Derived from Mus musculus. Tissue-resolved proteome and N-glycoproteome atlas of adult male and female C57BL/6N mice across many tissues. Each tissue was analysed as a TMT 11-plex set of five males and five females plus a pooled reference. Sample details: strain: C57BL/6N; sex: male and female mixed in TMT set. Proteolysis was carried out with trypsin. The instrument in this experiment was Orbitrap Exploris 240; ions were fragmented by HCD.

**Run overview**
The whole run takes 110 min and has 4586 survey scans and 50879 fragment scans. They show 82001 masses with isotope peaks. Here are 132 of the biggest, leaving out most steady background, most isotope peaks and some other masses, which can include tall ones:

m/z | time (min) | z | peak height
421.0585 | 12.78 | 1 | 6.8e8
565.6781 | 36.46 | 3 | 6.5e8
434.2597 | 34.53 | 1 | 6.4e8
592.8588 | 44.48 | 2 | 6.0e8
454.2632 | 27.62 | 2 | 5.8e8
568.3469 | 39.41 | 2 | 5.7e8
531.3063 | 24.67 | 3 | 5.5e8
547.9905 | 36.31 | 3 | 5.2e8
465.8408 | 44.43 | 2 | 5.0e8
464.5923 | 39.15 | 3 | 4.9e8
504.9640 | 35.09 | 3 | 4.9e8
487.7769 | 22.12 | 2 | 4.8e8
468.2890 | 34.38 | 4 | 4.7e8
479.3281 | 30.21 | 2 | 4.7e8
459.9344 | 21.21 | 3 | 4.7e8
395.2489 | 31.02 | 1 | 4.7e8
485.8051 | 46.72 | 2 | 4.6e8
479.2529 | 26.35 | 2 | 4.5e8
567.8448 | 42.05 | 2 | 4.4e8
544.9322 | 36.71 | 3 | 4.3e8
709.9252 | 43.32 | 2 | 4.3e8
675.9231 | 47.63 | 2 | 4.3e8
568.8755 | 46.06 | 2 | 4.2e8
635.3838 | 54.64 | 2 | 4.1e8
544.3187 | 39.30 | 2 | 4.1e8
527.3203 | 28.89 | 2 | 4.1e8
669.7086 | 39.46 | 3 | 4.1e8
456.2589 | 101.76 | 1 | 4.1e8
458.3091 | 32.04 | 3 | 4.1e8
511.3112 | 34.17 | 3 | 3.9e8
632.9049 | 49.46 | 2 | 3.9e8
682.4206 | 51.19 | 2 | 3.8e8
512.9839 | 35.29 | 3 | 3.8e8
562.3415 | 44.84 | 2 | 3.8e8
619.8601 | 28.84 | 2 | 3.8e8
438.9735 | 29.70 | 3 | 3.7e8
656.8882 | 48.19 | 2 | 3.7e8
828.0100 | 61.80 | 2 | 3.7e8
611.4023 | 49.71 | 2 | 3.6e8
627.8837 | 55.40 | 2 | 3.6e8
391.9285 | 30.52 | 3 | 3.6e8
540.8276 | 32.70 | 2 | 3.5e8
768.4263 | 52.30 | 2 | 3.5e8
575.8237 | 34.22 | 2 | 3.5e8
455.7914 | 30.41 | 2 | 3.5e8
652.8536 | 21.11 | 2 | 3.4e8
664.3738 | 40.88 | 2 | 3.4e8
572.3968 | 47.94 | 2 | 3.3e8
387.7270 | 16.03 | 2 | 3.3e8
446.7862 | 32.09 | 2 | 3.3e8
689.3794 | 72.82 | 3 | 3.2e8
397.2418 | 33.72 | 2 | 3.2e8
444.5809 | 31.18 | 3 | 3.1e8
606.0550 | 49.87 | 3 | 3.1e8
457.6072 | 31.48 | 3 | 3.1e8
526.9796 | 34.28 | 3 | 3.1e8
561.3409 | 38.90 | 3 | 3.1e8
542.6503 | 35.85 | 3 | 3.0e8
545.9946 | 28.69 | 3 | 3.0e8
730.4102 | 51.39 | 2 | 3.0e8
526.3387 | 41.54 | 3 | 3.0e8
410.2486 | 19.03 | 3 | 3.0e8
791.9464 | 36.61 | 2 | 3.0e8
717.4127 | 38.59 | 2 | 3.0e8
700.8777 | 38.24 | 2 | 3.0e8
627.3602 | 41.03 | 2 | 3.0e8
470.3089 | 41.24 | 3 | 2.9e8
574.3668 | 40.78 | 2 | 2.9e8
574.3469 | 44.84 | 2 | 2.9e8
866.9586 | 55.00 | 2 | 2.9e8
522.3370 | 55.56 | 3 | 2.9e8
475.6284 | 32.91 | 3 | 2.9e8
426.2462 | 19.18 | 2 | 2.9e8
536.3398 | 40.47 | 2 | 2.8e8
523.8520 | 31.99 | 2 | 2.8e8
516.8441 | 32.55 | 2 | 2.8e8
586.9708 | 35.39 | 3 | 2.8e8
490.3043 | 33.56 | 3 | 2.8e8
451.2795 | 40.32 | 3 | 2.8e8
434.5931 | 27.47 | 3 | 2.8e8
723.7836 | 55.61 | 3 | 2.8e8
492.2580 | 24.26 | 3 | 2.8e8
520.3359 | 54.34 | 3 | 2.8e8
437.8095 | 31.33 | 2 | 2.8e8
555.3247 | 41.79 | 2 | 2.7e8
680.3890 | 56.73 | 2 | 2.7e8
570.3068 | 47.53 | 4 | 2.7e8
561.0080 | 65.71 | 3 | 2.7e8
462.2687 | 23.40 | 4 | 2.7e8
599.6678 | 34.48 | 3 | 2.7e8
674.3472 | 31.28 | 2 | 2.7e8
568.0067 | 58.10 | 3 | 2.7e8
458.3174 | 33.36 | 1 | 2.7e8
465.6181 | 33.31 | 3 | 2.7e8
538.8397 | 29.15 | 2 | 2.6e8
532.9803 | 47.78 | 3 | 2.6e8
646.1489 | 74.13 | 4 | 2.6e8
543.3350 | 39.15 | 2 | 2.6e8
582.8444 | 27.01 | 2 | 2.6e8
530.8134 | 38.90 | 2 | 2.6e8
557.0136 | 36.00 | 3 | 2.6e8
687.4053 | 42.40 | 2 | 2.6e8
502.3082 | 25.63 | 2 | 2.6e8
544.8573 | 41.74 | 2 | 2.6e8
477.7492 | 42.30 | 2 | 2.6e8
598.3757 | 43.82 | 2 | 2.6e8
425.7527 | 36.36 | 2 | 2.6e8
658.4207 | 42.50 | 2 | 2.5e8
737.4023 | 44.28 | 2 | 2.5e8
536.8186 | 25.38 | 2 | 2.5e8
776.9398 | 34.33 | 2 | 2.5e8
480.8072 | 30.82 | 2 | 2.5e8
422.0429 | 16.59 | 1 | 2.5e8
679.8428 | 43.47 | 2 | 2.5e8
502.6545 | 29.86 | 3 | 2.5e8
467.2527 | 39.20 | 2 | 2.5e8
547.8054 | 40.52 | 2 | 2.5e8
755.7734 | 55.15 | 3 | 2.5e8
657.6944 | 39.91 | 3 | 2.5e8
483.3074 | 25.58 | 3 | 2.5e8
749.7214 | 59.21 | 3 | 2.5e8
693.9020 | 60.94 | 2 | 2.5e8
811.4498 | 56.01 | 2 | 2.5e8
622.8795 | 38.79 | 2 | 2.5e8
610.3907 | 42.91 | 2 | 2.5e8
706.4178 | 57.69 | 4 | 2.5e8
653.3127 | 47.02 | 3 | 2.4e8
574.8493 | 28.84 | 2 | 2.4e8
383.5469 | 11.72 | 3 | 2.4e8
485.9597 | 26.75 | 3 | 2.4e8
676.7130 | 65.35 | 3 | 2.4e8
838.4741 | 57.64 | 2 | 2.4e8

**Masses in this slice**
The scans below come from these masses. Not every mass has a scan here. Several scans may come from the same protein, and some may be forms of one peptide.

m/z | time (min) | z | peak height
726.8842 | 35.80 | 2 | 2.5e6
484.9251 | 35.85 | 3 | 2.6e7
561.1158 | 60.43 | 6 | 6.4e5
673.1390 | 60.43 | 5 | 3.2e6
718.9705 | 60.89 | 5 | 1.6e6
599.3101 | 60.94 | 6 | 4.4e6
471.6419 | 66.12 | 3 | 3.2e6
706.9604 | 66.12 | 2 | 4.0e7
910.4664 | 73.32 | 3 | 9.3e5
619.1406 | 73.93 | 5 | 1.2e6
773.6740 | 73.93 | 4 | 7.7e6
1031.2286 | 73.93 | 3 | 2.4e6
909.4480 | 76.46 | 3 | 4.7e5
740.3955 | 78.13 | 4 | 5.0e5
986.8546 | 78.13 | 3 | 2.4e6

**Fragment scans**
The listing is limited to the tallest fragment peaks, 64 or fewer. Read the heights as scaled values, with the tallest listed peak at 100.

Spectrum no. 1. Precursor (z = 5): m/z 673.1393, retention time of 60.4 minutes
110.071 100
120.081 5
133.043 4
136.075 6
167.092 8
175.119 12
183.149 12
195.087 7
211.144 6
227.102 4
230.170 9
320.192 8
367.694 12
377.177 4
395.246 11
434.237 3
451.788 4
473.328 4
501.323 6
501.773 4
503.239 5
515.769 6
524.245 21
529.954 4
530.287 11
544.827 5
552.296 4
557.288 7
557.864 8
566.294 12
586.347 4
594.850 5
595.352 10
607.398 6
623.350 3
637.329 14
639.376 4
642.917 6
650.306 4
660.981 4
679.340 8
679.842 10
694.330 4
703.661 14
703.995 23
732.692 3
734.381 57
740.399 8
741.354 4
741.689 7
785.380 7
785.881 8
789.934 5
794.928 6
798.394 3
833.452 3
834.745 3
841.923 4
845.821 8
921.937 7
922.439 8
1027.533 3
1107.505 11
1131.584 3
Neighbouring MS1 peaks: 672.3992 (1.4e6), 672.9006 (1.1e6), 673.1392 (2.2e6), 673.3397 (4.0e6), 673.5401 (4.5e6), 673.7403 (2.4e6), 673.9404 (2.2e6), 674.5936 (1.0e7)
Labelled peaks:
175.119: y1+
377.177: y3+
524.245: y4+
637.329: y5+
734.381: y6+
367.694: y6++
833.452: y7+
1027.533: y9+
195.087: b2+
639.376: b4+
320.192: b4++
434.237: b6++
515.769: b7++
1131.584: b8+
566.294: b8++
679.340: b10++
785.380: b12++
841.923: b13++
921.937: b14++
703.661: b16+++
741.354: b17+++
557.288: b8-H2O++
167.092: a2+
183.149: internal-PL-CO
211.144: internal-PL
227.102: internal-PE
110.071: immonium H
120.081: immonium F
133.043: immonium C(cam)
136.075: immonium Y
230.170: cleaved tag
679.842: b10++ 13C
703.995: b16+++ 13C
741.689: b17+++ 13C
785.881: b12++ 13C
922.439: b14++ 13C
Candidate peptides:
  HGSK[TMT6plex]PMYTPEPDIC[Carbamidomethyl]HELLGHVPLFSDR, 99%

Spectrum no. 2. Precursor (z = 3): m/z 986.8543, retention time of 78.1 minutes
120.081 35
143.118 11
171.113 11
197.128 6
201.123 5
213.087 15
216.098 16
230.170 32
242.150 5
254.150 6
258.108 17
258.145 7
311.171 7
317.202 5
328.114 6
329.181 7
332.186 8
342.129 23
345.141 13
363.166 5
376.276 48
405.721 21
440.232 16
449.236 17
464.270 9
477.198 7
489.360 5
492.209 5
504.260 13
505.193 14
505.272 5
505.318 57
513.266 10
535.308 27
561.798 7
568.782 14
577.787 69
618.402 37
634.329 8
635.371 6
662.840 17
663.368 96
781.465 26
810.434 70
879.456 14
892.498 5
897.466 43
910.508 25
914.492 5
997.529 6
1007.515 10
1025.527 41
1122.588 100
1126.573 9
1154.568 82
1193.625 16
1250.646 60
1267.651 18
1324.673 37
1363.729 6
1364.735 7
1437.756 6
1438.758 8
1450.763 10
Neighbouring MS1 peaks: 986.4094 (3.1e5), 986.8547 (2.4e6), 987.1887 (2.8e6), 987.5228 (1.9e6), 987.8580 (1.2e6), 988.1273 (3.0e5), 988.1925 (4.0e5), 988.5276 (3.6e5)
Labelled peaks:
376.276: y1+
505.318: y2+
618.402: y3+
781.465: y4+
910.508: y5+
513.266: y6++
1122.588: y7+
561.798: y7++
1193.625: y8+
1250.646: y9+
1363.729: y10+
1450.763: y11+
317.202: b1+
464.270: b2+
535.308: b3+
663.368: b4+
810.434: b5+
897.466: b6+
1025.527: b7+
1154.568: b8+
1267.651: b9+
1324.673: b10+
1437.756: b11+
892.498: y5-H2O+
504.260: y6-H2O++
879.456: b6-H2O+
1007.515: b7-H2O+
635.371: a4+
997.529: a7+
1126.573: a8+
143.118: internal-IG-CO
171.113: internal-IG
201.123: internal-SL
213.087: internal-PD
216.098: internal-SQ
242.150: internal-GLA
258.108: internal-QE
258.145: internal-SLG
329.181: internal-GLAS
342.129: internal-PDE
345.141: internal-SQE
363.166: internal-QFS
492.209: internal-FSQE
505.193: internal-PDEY
120.081: immonium F
230.170: cleaved tag
1364.735: y10+ 13C
1438.758: b11+ 13C
Candidate peptides:
  [TMT6plex]-SFAQFSQEIGLASLGAPDEYIEK[TMT6plex], 99%

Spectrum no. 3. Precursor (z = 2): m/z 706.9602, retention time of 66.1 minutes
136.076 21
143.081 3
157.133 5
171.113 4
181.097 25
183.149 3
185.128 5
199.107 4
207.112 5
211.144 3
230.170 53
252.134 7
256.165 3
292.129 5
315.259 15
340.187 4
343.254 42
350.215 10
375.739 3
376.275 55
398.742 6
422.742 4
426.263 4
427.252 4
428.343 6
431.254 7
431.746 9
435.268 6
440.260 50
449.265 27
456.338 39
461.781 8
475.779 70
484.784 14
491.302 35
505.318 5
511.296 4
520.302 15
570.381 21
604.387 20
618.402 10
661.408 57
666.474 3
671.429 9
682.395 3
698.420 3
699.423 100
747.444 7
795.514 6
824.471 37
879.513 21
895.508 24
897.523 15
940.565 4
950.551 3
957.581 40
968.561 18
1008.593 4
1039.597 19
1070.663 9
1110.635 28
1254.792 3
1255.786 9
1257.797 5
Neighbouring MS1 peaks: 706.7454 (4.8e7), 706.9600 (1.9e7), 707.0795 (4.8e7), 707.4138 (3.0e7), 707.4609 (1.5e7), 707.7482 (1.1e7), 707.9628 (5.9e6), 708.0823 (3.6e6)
Labelled peaks:
376.275: y1+
505.318: y2+
618.402: y3+
747.444: y4+
957.581: y6+
1070.663: y7+
343.254: b1+
456.338: b2+
666.474: b4+
795.514: b5+
315.259: a1+
428.343: a2+
340.187: internal-PLE
230.170: cleaved tag
Candidate peptides:
  [TMT6plex]-LLPLELEK[TMT6plex], 99%

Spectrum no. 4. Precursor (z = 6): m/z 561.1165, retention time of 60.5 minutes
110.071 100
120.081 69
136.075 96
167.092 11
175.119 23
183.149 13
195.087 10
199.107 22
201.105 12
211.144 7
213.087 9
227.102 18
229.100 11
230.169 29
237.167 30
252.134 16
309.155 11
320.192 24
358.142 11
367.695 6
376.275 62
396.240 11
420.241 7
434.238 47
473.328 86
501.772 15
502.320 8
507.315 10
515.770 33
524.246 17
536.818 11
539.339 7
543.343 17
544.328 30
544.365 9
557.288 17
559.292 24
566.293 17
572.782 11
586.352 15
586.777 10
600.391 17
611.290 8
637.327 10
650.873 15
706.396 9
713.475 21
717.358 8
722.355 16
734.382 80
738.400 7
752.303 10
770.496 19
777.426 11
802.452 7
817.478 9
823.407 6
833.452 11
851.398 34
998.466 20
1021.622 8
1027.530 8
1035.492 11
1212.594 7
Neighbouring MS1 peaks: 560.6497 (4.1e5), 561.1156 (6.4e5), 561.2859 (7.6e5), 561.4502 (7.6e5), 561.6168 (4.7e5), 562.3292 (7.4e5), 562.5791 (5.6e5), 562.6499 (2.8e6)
The same neutral mass as scan 1, in a different charge state and at about the same time. Shared peaks include scan 1's b8++, y1+, y4+, y5+, y6+, y6++, y7+ and y9+.
Labelled peaks:
175.119: y1+
524.246: y4+
637.327: y5+
734.382: y6+
367.695: y6++
833.452: y7+
1027.530: y9+
195.087: b2+
320.192: b4++
434.238: b6++
515.770: b7++
566.293: b8++
717.358: y6-NH3+
557.288: b8-H2O++
167.092: a2+
183.149: internal-PL-CO
199.107: internal-TP
201.105: internal-PM-CO
211.144: internal-PL
213.087: internal-PD
227.102: internal-PE
229.100: internal-PM
502.320: internal-GSK[TMT6plex]
752.303: internal-PDIC[Carbamidomethyl]HE
110.071: immonium H
120.081: immonium F
136.075: immonium Y
230.169: cleaved tag
Candidate peptides:
  HGSK[TMT6plex]PMYTPEPDIC[Carbamidomethyl]HELLGHVPLFSDR, 90%

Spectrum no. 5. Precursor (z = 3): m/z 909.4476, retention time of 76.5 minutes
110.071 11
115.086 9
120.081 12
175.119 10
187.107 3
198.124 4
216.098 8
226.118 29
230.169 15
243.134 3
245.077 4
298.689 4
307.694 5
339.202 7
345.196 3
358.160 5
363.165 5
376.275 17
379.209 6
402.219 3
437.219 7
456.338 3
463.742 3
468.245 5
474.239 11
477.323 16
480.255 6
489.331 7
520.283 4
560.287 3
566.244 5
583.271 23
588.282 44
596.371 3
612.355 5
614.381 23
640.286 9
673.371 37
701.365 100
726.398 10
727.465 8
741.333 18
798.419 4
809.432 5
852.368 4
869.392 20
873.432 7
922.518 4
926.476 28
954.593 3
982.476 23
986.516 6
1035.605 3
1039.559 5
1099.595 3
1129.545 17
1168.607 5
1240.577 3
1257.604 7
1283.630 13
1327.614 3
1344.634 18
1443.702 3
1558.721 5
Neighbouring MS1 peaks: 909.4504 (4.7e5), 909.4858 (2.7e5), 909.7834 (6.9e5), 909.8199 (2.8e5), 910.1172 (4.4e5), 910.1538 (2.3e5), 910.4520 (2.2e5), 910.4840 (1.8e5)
Labelled peaks:
175.119: y1+
379.209: y3+
480.255: y4+
640.286: y5+
741.333: y6+
869.392: y7+
982.476: y8+
1129.545: y9+
1257.604: y10+
1344.634: y11+
1443.702: y12+
1558.721: y13+
474.239: b2+
588.282: b3+
701.365: b4+
798.419: b5+
926.476: b6+
1039.559: b7+
1168.607: b8+
1283.630: b9+
852.368: y7-NH3+
1240.577: y10-NH3+
1327.614: y11-NH3+
560.287: a3+
673.371: a4+
187.107: internal-VS
198.124: internal-PQ-CO
216.098: internal-SQ
226.118: internal-PQ
243.134: internal-LE
245.077: internal-ED
339.202: internal-IPQ
358.160: internal-LED
363.165: internal-SQF
468.245: internal-PQLE
583.271: internal-PQLED
120.081: immonium F
230.169: cleaved tag
Candidate peptides:
  [TMT6plex]-EDNIPQLEDVSQFLQTC[Carbamidomethyl]TGFR, 99%
Probable second peptide in the scan: [TMT6plex]-DGPLNM[Oxidation]ILDDGGDLTNLIHTK[TMT6plex]/3 at m/z 909.49, with y1+ 376.275, b2+ 402.219, y2+ 477.323, b4+ 612.355, y3+ 614.381, b5+ 726.398, y4+ 727.465, b6+ 873.432, y6+ 954.593, b7+ 986.516, b8+ 1099.595

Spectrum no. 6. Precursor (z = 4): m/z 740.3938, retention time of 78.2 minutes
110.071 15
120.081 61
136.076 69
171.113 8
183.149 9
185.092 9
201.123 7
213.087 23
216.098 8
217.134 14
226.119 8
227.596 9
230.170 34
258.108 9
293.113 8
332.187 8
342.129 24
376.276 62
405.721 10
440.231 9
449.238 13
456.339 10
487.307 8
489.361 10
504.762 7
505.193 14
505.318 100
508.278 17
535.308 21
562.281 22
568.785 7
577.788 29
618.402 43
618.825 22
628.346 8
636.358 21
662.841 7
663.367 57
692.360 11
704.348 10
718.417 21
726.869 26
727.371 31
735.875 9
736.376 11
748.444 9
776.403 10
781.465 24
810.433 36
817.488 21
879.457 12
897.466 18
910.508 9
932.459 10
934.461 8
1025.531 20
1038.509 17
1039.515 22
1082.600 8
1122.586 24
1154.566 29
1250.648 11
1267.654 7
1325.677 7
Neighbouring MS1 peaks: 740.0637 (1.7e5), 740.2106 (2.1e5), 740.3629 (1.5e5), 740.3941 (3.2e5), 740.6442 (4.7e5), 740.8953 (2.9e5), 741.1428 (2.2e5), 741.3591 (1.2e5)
Same neutral mass as scan 2, in a different charge state and at about the same time. The peaks in common include scan 2's b9+, y1+, y2+, y3+, y4+, y5+, y7+ and y9+.
Labelled peaks:
376.276: y1+
505.318: y2+
618.402: y3+
781.465: y4+
910.508: y5+
1122.586: y7+
1250.648: y9+
535.308: b3+
663.367: b4+
810.433: b5+
897.466: b6+
1025.531: b7+
1154.566: b8+
1267.654: b9+
487.307: y2-H2O+
504.762: y6-NH3++
879.457: b6-H2O+
171.113: internal-IG
185.092: internal-PD-CO
201.123: internal-SL
213.087: internal-PD
216.098: internal-SQ
226.119: internal-GAP
258.108: internal-QE
293.113: internal-EY
342.129: internal-PDE
505.193: internal-PDEY
120.081: immonium F
136.076: immonium Y
230.170: cleaved tag
Candidate peptides:
  [TMT6plex]-SFAQFSQEIGLASLGAPDEYIEK[TMT6plex], 99%

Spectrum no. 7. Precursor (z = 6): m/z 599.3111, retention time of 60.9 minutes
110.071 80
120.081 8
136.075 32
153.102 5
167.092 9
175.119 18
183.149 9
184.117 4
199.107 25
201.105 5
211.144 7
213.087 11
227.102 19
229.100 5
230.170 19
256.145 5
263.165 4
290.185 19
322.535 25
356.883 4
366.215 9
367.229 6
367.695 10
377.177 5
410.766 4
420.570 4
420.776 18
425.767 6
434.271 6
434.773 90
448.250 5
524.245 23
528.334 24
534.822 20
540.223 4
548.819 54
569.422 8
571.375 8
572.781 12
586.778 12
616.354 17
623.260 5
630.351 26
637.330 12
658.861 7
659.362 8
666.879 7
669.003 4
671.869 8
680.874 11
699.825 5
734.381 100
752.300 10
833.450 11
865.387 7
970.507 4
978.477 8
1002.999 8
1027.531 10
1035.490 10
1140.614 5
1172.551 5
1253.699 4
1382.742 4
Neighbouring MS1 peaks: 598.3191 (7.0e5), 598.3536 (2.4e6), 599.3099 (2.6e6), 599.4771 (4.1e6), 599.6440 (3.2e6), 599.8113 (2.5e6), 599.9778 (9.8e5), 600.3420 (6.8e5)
Against scan 1, this peptide measures about 229.16 Da heavier. Shared peaks include that scan's y1+, y3+, y4+, y5+, y6+, y6++, y7+ and y9+. Moved by the same mass, divided by the ion's charge: that scan's b4++ to 434.773, b6++ to 548.819, b7++ to 630.351, b8++ to 680.874.
Labelled peaks:
175.119: y1+
377.177: y3+
524.245: y4+
637.330: y5+
734.381: y6+
367.695: y6++
833.450: y7+
970.507: y8+
1027.531: y9+
1140.614: y10+
1253.699: y11+
1382.742: y12+
1002.999: y17++
669.003: y17+++
367.229: b1+
184.117: b1++
256.145: b3++
434.773: b4++
290.185: b4+++
322.535: b5+++
548.819: b6++
366.215: b6+++
630.351: b7++
420.570: b7+++
680.874: b8++
425.767: b4-H2O++
671.869: b8-H2O++
183.149: internal-PL-CO
199.107: internal-TP
201.105: internal-PM-CO
211.144: internal-PL
213.087: internal-PD
227.102: internal-PE
229.100: internal-PM
540.223: internal-IC[Carbamidomethyl]HE
623.260: internal-PDIC[Carbamidomethyl]H
752.300: internal-PDIC[Carbamidomethyl]HE
110.071: immonium H
120.081: immonium F
136.075: immonium Y
230.170: cleaved tag
Candidate peptides:
  [TMT6plex]-HGSK[TMT6plex]PMYTPEPDIC[Carbamidomethyl]HELLGHVPLFSDR, 99%

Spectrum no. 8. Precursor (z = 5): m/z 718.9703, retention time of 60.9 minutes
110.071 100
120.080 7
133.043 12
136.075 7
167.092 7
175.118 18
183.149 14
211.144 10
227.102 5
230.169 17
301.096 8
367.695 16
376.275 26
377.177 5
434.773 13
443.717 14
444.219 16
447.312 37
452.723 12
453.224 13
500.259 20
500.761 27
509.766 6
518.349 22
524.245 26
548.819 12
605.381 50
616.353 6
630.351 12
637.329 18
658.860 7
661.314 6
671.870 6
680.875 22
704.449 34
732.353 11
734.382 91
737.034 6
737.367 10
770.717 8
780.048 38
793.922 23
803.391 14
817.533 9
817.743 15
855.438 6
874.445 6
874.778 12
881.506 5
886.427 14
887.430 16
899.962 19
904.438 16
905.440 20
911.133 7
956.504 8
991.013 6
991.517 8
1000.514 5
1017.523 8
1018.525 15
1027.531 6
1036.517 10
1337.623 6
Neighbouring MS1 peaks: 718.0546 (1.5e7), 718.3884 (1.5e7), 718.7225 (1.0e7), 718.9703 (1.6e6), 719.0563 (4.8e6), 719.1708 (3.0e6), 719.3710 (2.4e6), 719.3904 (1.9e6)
Same neutral mass as scan 7, in a different charge state and at about the same time. Shared peaks include scan 7's b8++, y1+, y3+, y4+, y5+, y6+, y6++ and y9+.
Labelled peaks:
175.118: y1+
377.177: y3+
524.245: y4+
637.329: y5+
734.382: y6+
367.695: y6++
1027.531: y9+
434.773: b4++
548.819: b6++
630.351: b7++
680.875: b8++
793.922: b10++
899.962: b12++
956.504: b13++
1036.517: b14++
737.034: b15+++
780.048: b16+++
817.743: b17+++
855.438: b18+++
874.445: b19+++
671.870: b8-H2O++
183.149: internal-PL-CO
211.144: internal-PL
227.102: internal-PE
110.071: immonium H
120.080: immonium F
133.043: immonium C(cam)
136.075: immonium Y
230.169: cleaved tag
737.367: b15+++ 13C
874.778: b19+++ 13C
Candidate peptides:
  [TMT6plex]-HGSK[TMT6plex]PMYTPEPDIC[Carbamidomethyl]HELLGHVPLFSDR, 99%
Probable second peptide in the scan: [TMT6plex]-ADMGGAATIC[Carbamidomethyl]SAIVSAAK[TMT6plex]/3 at m/z 718.05, with y1+ 376.275, y2+ 447.312, y3+ 518.349, y4+ 605.381, b5+ 661.314, y5+ 704.449, b6+ 732.353, b7+ 803.391, y6+ 817.533, b8+ 904.438, b9+ 1017.523

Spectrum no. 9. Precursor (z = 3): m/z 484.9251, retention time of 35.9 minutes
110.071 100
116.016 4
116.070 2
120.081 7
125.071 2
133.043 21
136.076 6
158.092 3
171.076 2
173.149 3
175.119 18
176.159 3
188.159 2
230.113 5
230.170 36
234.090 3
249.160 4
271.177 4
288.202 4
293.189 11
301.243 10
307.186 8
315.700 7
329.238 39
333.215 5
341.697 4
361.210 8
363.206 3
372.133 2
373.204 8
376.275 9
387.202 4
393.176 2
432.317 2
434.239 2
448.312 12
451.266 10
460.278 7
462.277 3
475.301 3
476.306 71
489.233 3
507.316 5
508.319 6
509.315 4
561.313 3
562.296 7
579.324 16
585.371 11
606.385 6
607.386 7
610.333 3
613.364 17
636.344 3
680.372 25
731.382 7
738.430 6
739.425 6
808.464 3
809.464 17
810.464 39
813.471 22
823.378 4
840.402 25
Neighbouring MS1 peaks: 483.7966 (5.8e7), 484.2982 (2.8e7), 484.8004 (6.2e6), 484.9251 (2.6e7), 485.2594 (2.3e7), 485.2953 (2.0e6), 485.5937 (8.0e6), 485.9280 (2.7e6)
Labelled peaks:
175.119: y1+
288.202: y2+
451.266: y3+
579.324: y4+
680.372: y5+
840.402: y6+
489.233: y7++
329.238: b1+
476.306: b2+
613.364: b3+
307.186: b3++
387.202: b4++
158.092: y1-NH3+
271.177: y2-NH3+
434.239: y3-NH3+
561.313: y4-H2O+
562.296: y4-NH3+
823.378: y6-NH3+
301.243: a1+
448.312: a2+
585.371: a3+
230.113: internal-TQ
393.176: internal-TQY
110.071: immonium H
120.081: immonium F
133.043: immonium C(cam)
136.076: immonium Y
230.170: cleaved tag
Candidate peptides:
  [TMT6plex]-VFHC[Carbamidomethyl]TQYIR, 99%

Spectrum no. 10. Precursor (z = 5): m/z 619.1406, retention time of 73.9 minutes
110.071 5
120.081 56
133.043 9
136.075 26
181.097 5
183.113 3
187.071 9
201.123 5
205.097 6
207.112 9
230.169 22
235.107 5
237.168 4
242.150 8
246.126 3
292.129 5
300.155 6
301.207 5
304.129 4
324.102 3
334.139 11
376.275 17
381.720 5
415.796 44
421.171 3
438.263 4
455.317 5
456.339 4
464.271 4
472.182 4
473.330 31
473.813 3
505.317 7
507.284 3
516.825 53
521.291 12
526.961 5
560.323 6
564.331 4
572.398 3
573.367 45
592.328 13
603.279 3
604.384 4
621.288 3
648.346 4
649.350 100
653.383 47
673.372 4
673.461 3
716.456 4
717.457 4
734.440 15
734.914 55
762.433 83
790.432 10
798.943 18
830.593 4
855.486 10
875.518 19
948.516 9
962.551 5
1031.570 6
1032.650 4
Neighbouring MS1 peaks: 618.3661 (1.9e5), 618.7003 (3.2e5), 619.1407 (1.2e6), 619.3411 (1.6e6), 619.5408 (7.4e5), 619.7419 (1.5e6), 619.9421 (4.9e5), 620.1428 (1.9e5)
Labelled peaks:
376.275: y1+
473.330: y2+
237.168: y2++
830.593: y3+
415.796: y3++
1032.650: y5+
516.825: y5++
573.367: y6++
653.383: y7++
734.914: y8++
798.943: y9++
855.486: y10++
948.516: y12++
301.207: b1+
464.271: b2+
521.291: b3+
592.328: b4+
649.350: b5+
762.433: b6+
875.518: b7+
962.551: b8+
455.317: y2-H2O+
790.432: y9-NH3++
1031.570: b9-H2O+
564.331: a4+
734.440: a6+
183.113: internal-LS-H2O
187.071: internal-GE
201.123: internal-LS
205.097: internal-FG
207.112: internal-SF-CO
235.107: internal-SF
242.150: internal-LQ
292.129: internal-QY
300.155: internal-GEL
324.102: internal-YC[Carbamidomethyl]
334.139: internal-FGE
421.171: internal-SFGE
560.323: internal-SDK[TMT6plex]
120.081: immonium F
133.043: immonium C(cam)
136.075: immonium Y
230.169: cleaved tag
Candidate peptides:
  [TMT6plex]-AYGAGLLSSFGELQYC[Carbamidomethyl]LSDK[TMT6plex]PK[TMT6plex], 99%

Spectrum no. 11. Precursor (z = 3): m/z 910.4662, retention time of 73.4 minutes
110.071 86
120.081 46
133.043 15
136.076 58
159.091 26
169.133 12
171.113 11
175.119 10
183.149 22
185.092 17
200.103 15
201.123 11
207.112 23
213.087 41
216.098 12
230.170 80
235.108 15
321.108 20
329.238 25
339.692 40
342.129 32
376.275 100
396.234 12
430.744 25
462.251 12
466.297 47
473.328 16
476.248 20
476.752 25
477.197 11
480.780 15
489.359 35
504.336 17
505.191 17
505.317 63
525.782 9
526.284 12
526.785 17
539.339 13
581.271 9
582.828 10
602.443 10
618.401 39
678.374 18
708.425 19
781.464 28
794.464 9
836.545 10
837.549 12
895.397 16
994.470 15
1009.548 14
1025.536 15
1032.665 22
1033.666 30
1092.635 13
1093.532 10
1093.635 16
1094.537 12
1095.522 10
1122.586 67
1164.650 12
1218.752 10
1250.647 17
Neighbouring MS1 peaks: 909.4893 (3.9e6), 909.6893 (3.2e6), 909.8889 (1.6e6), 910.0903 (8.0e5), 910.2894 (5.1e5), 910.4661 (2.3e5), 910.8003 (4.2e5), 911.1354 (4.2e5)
Relative to scan 2, the neutral mass is about 229.16 Da lighter. Recurring here: that scan's y1+, y2+, y3+, y4+, y7+ and y9+. Shifted by that mass: scan 2's b2+ to 235.108, b5+ to 581.271.
Labelled peaks:
376.275: y1+
505.317: y2+
618.401: y3+
781.464: y4+
1025.536: y6+
1122.586: y7+
1250.647: y9+
235.108: b2+
581.271: b5+
207.112: a2+
342.129: internal-PDE
505.191: internal-PDEY
120.081: immonium F
136.076: immonium Y
230.170: cleaved tag
Candidate peptides:
  SFAQFSQEIGLASLGAPDEYIEK[TMT6plex], 90%

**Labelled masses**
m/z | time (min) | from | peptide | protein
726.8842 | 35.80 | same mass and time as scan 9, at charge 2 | [TMT6plex]-VFHC[Carbamidomethyl]TQYIR | Pah
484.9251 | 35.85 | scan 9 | [TMT6plex]-VFHC[Carbamidomethyl]TQYIR | Pah
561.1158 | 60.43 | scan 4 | HGSK[TMT6plex]PMYTPEPDIC[Carbamidomethyl]HELLGHVPLFSDR | Pah
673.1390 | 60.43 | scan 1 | HGSK[TMT6plex]PMYTPEPDIC[Carbamidomethyl]HELLGHVPLFSDR | Pah
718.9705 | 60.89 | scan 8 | [TMT6plex]-HGSK[TMT6plex]PMYTPEPDIC[Carbamidomethyl]HELLGHVPLFSDR | Pah
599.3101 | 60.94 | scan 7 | [TMT6plex]-HGSK[TMT6plex]PMYTPEPDIC[Carbamidomethyl]HELLGHVPLFSDR | Pah
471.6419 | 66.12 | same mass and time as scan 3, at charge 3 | [TMT6plex]-LLPLELEK[TMT6plex] | Pah
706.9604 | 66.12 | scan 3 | [TMT6plex]-LLPLELEK[TMT6plex] | Pah
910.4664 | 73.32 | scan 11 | SFAQFSQEIGLASLGAPDEYIEK[TMT6plex] | Pah
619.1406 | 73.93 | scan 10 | [TMT6plex]-AYGAGLLSSFGELQYC[Carbamidomethyl]LSDK[TMT6plex]PK[TMT6plex] | Pah
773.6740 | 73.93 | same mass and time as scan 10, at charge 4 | [TMT6plex]-AYGAGLLSSFGELQYC[Carbamidomethyl]LSDK[TMT6plex]PK[TMT6plex] | Pah
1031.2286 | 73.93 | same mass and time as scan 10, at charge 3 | [TMT6plex]-AYGAGLLSSFGELQYC[Carbamidomethyl]LSDK[TMT6plex]PK[TMT6plex] | Pah
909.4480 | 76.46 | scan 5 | [TMT6plex]-EDNIPQLEDVSQFLQTC[Carbamidomethyl]TGFR | Pah
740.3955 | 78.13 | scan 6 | [TMT6plex]-SFAQFSQEIGLASLGAPDEYIEK[TMT6plex] | Pah
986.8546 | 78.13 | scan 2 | [TMT6plex]-SFAQFSQEIGLASLGAPDEYIEK[TMT6plex] | Pah

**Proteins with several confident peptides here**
- Scans 1, 2, 3, 4, 5, 6, 7, 8, 9, 10 and 11: 6 peptides of Phenylalanine-4-hydroxylase (Pah, P16331). These scans cover residues 221-241, 262-320 and 342-371 of its 453 residues.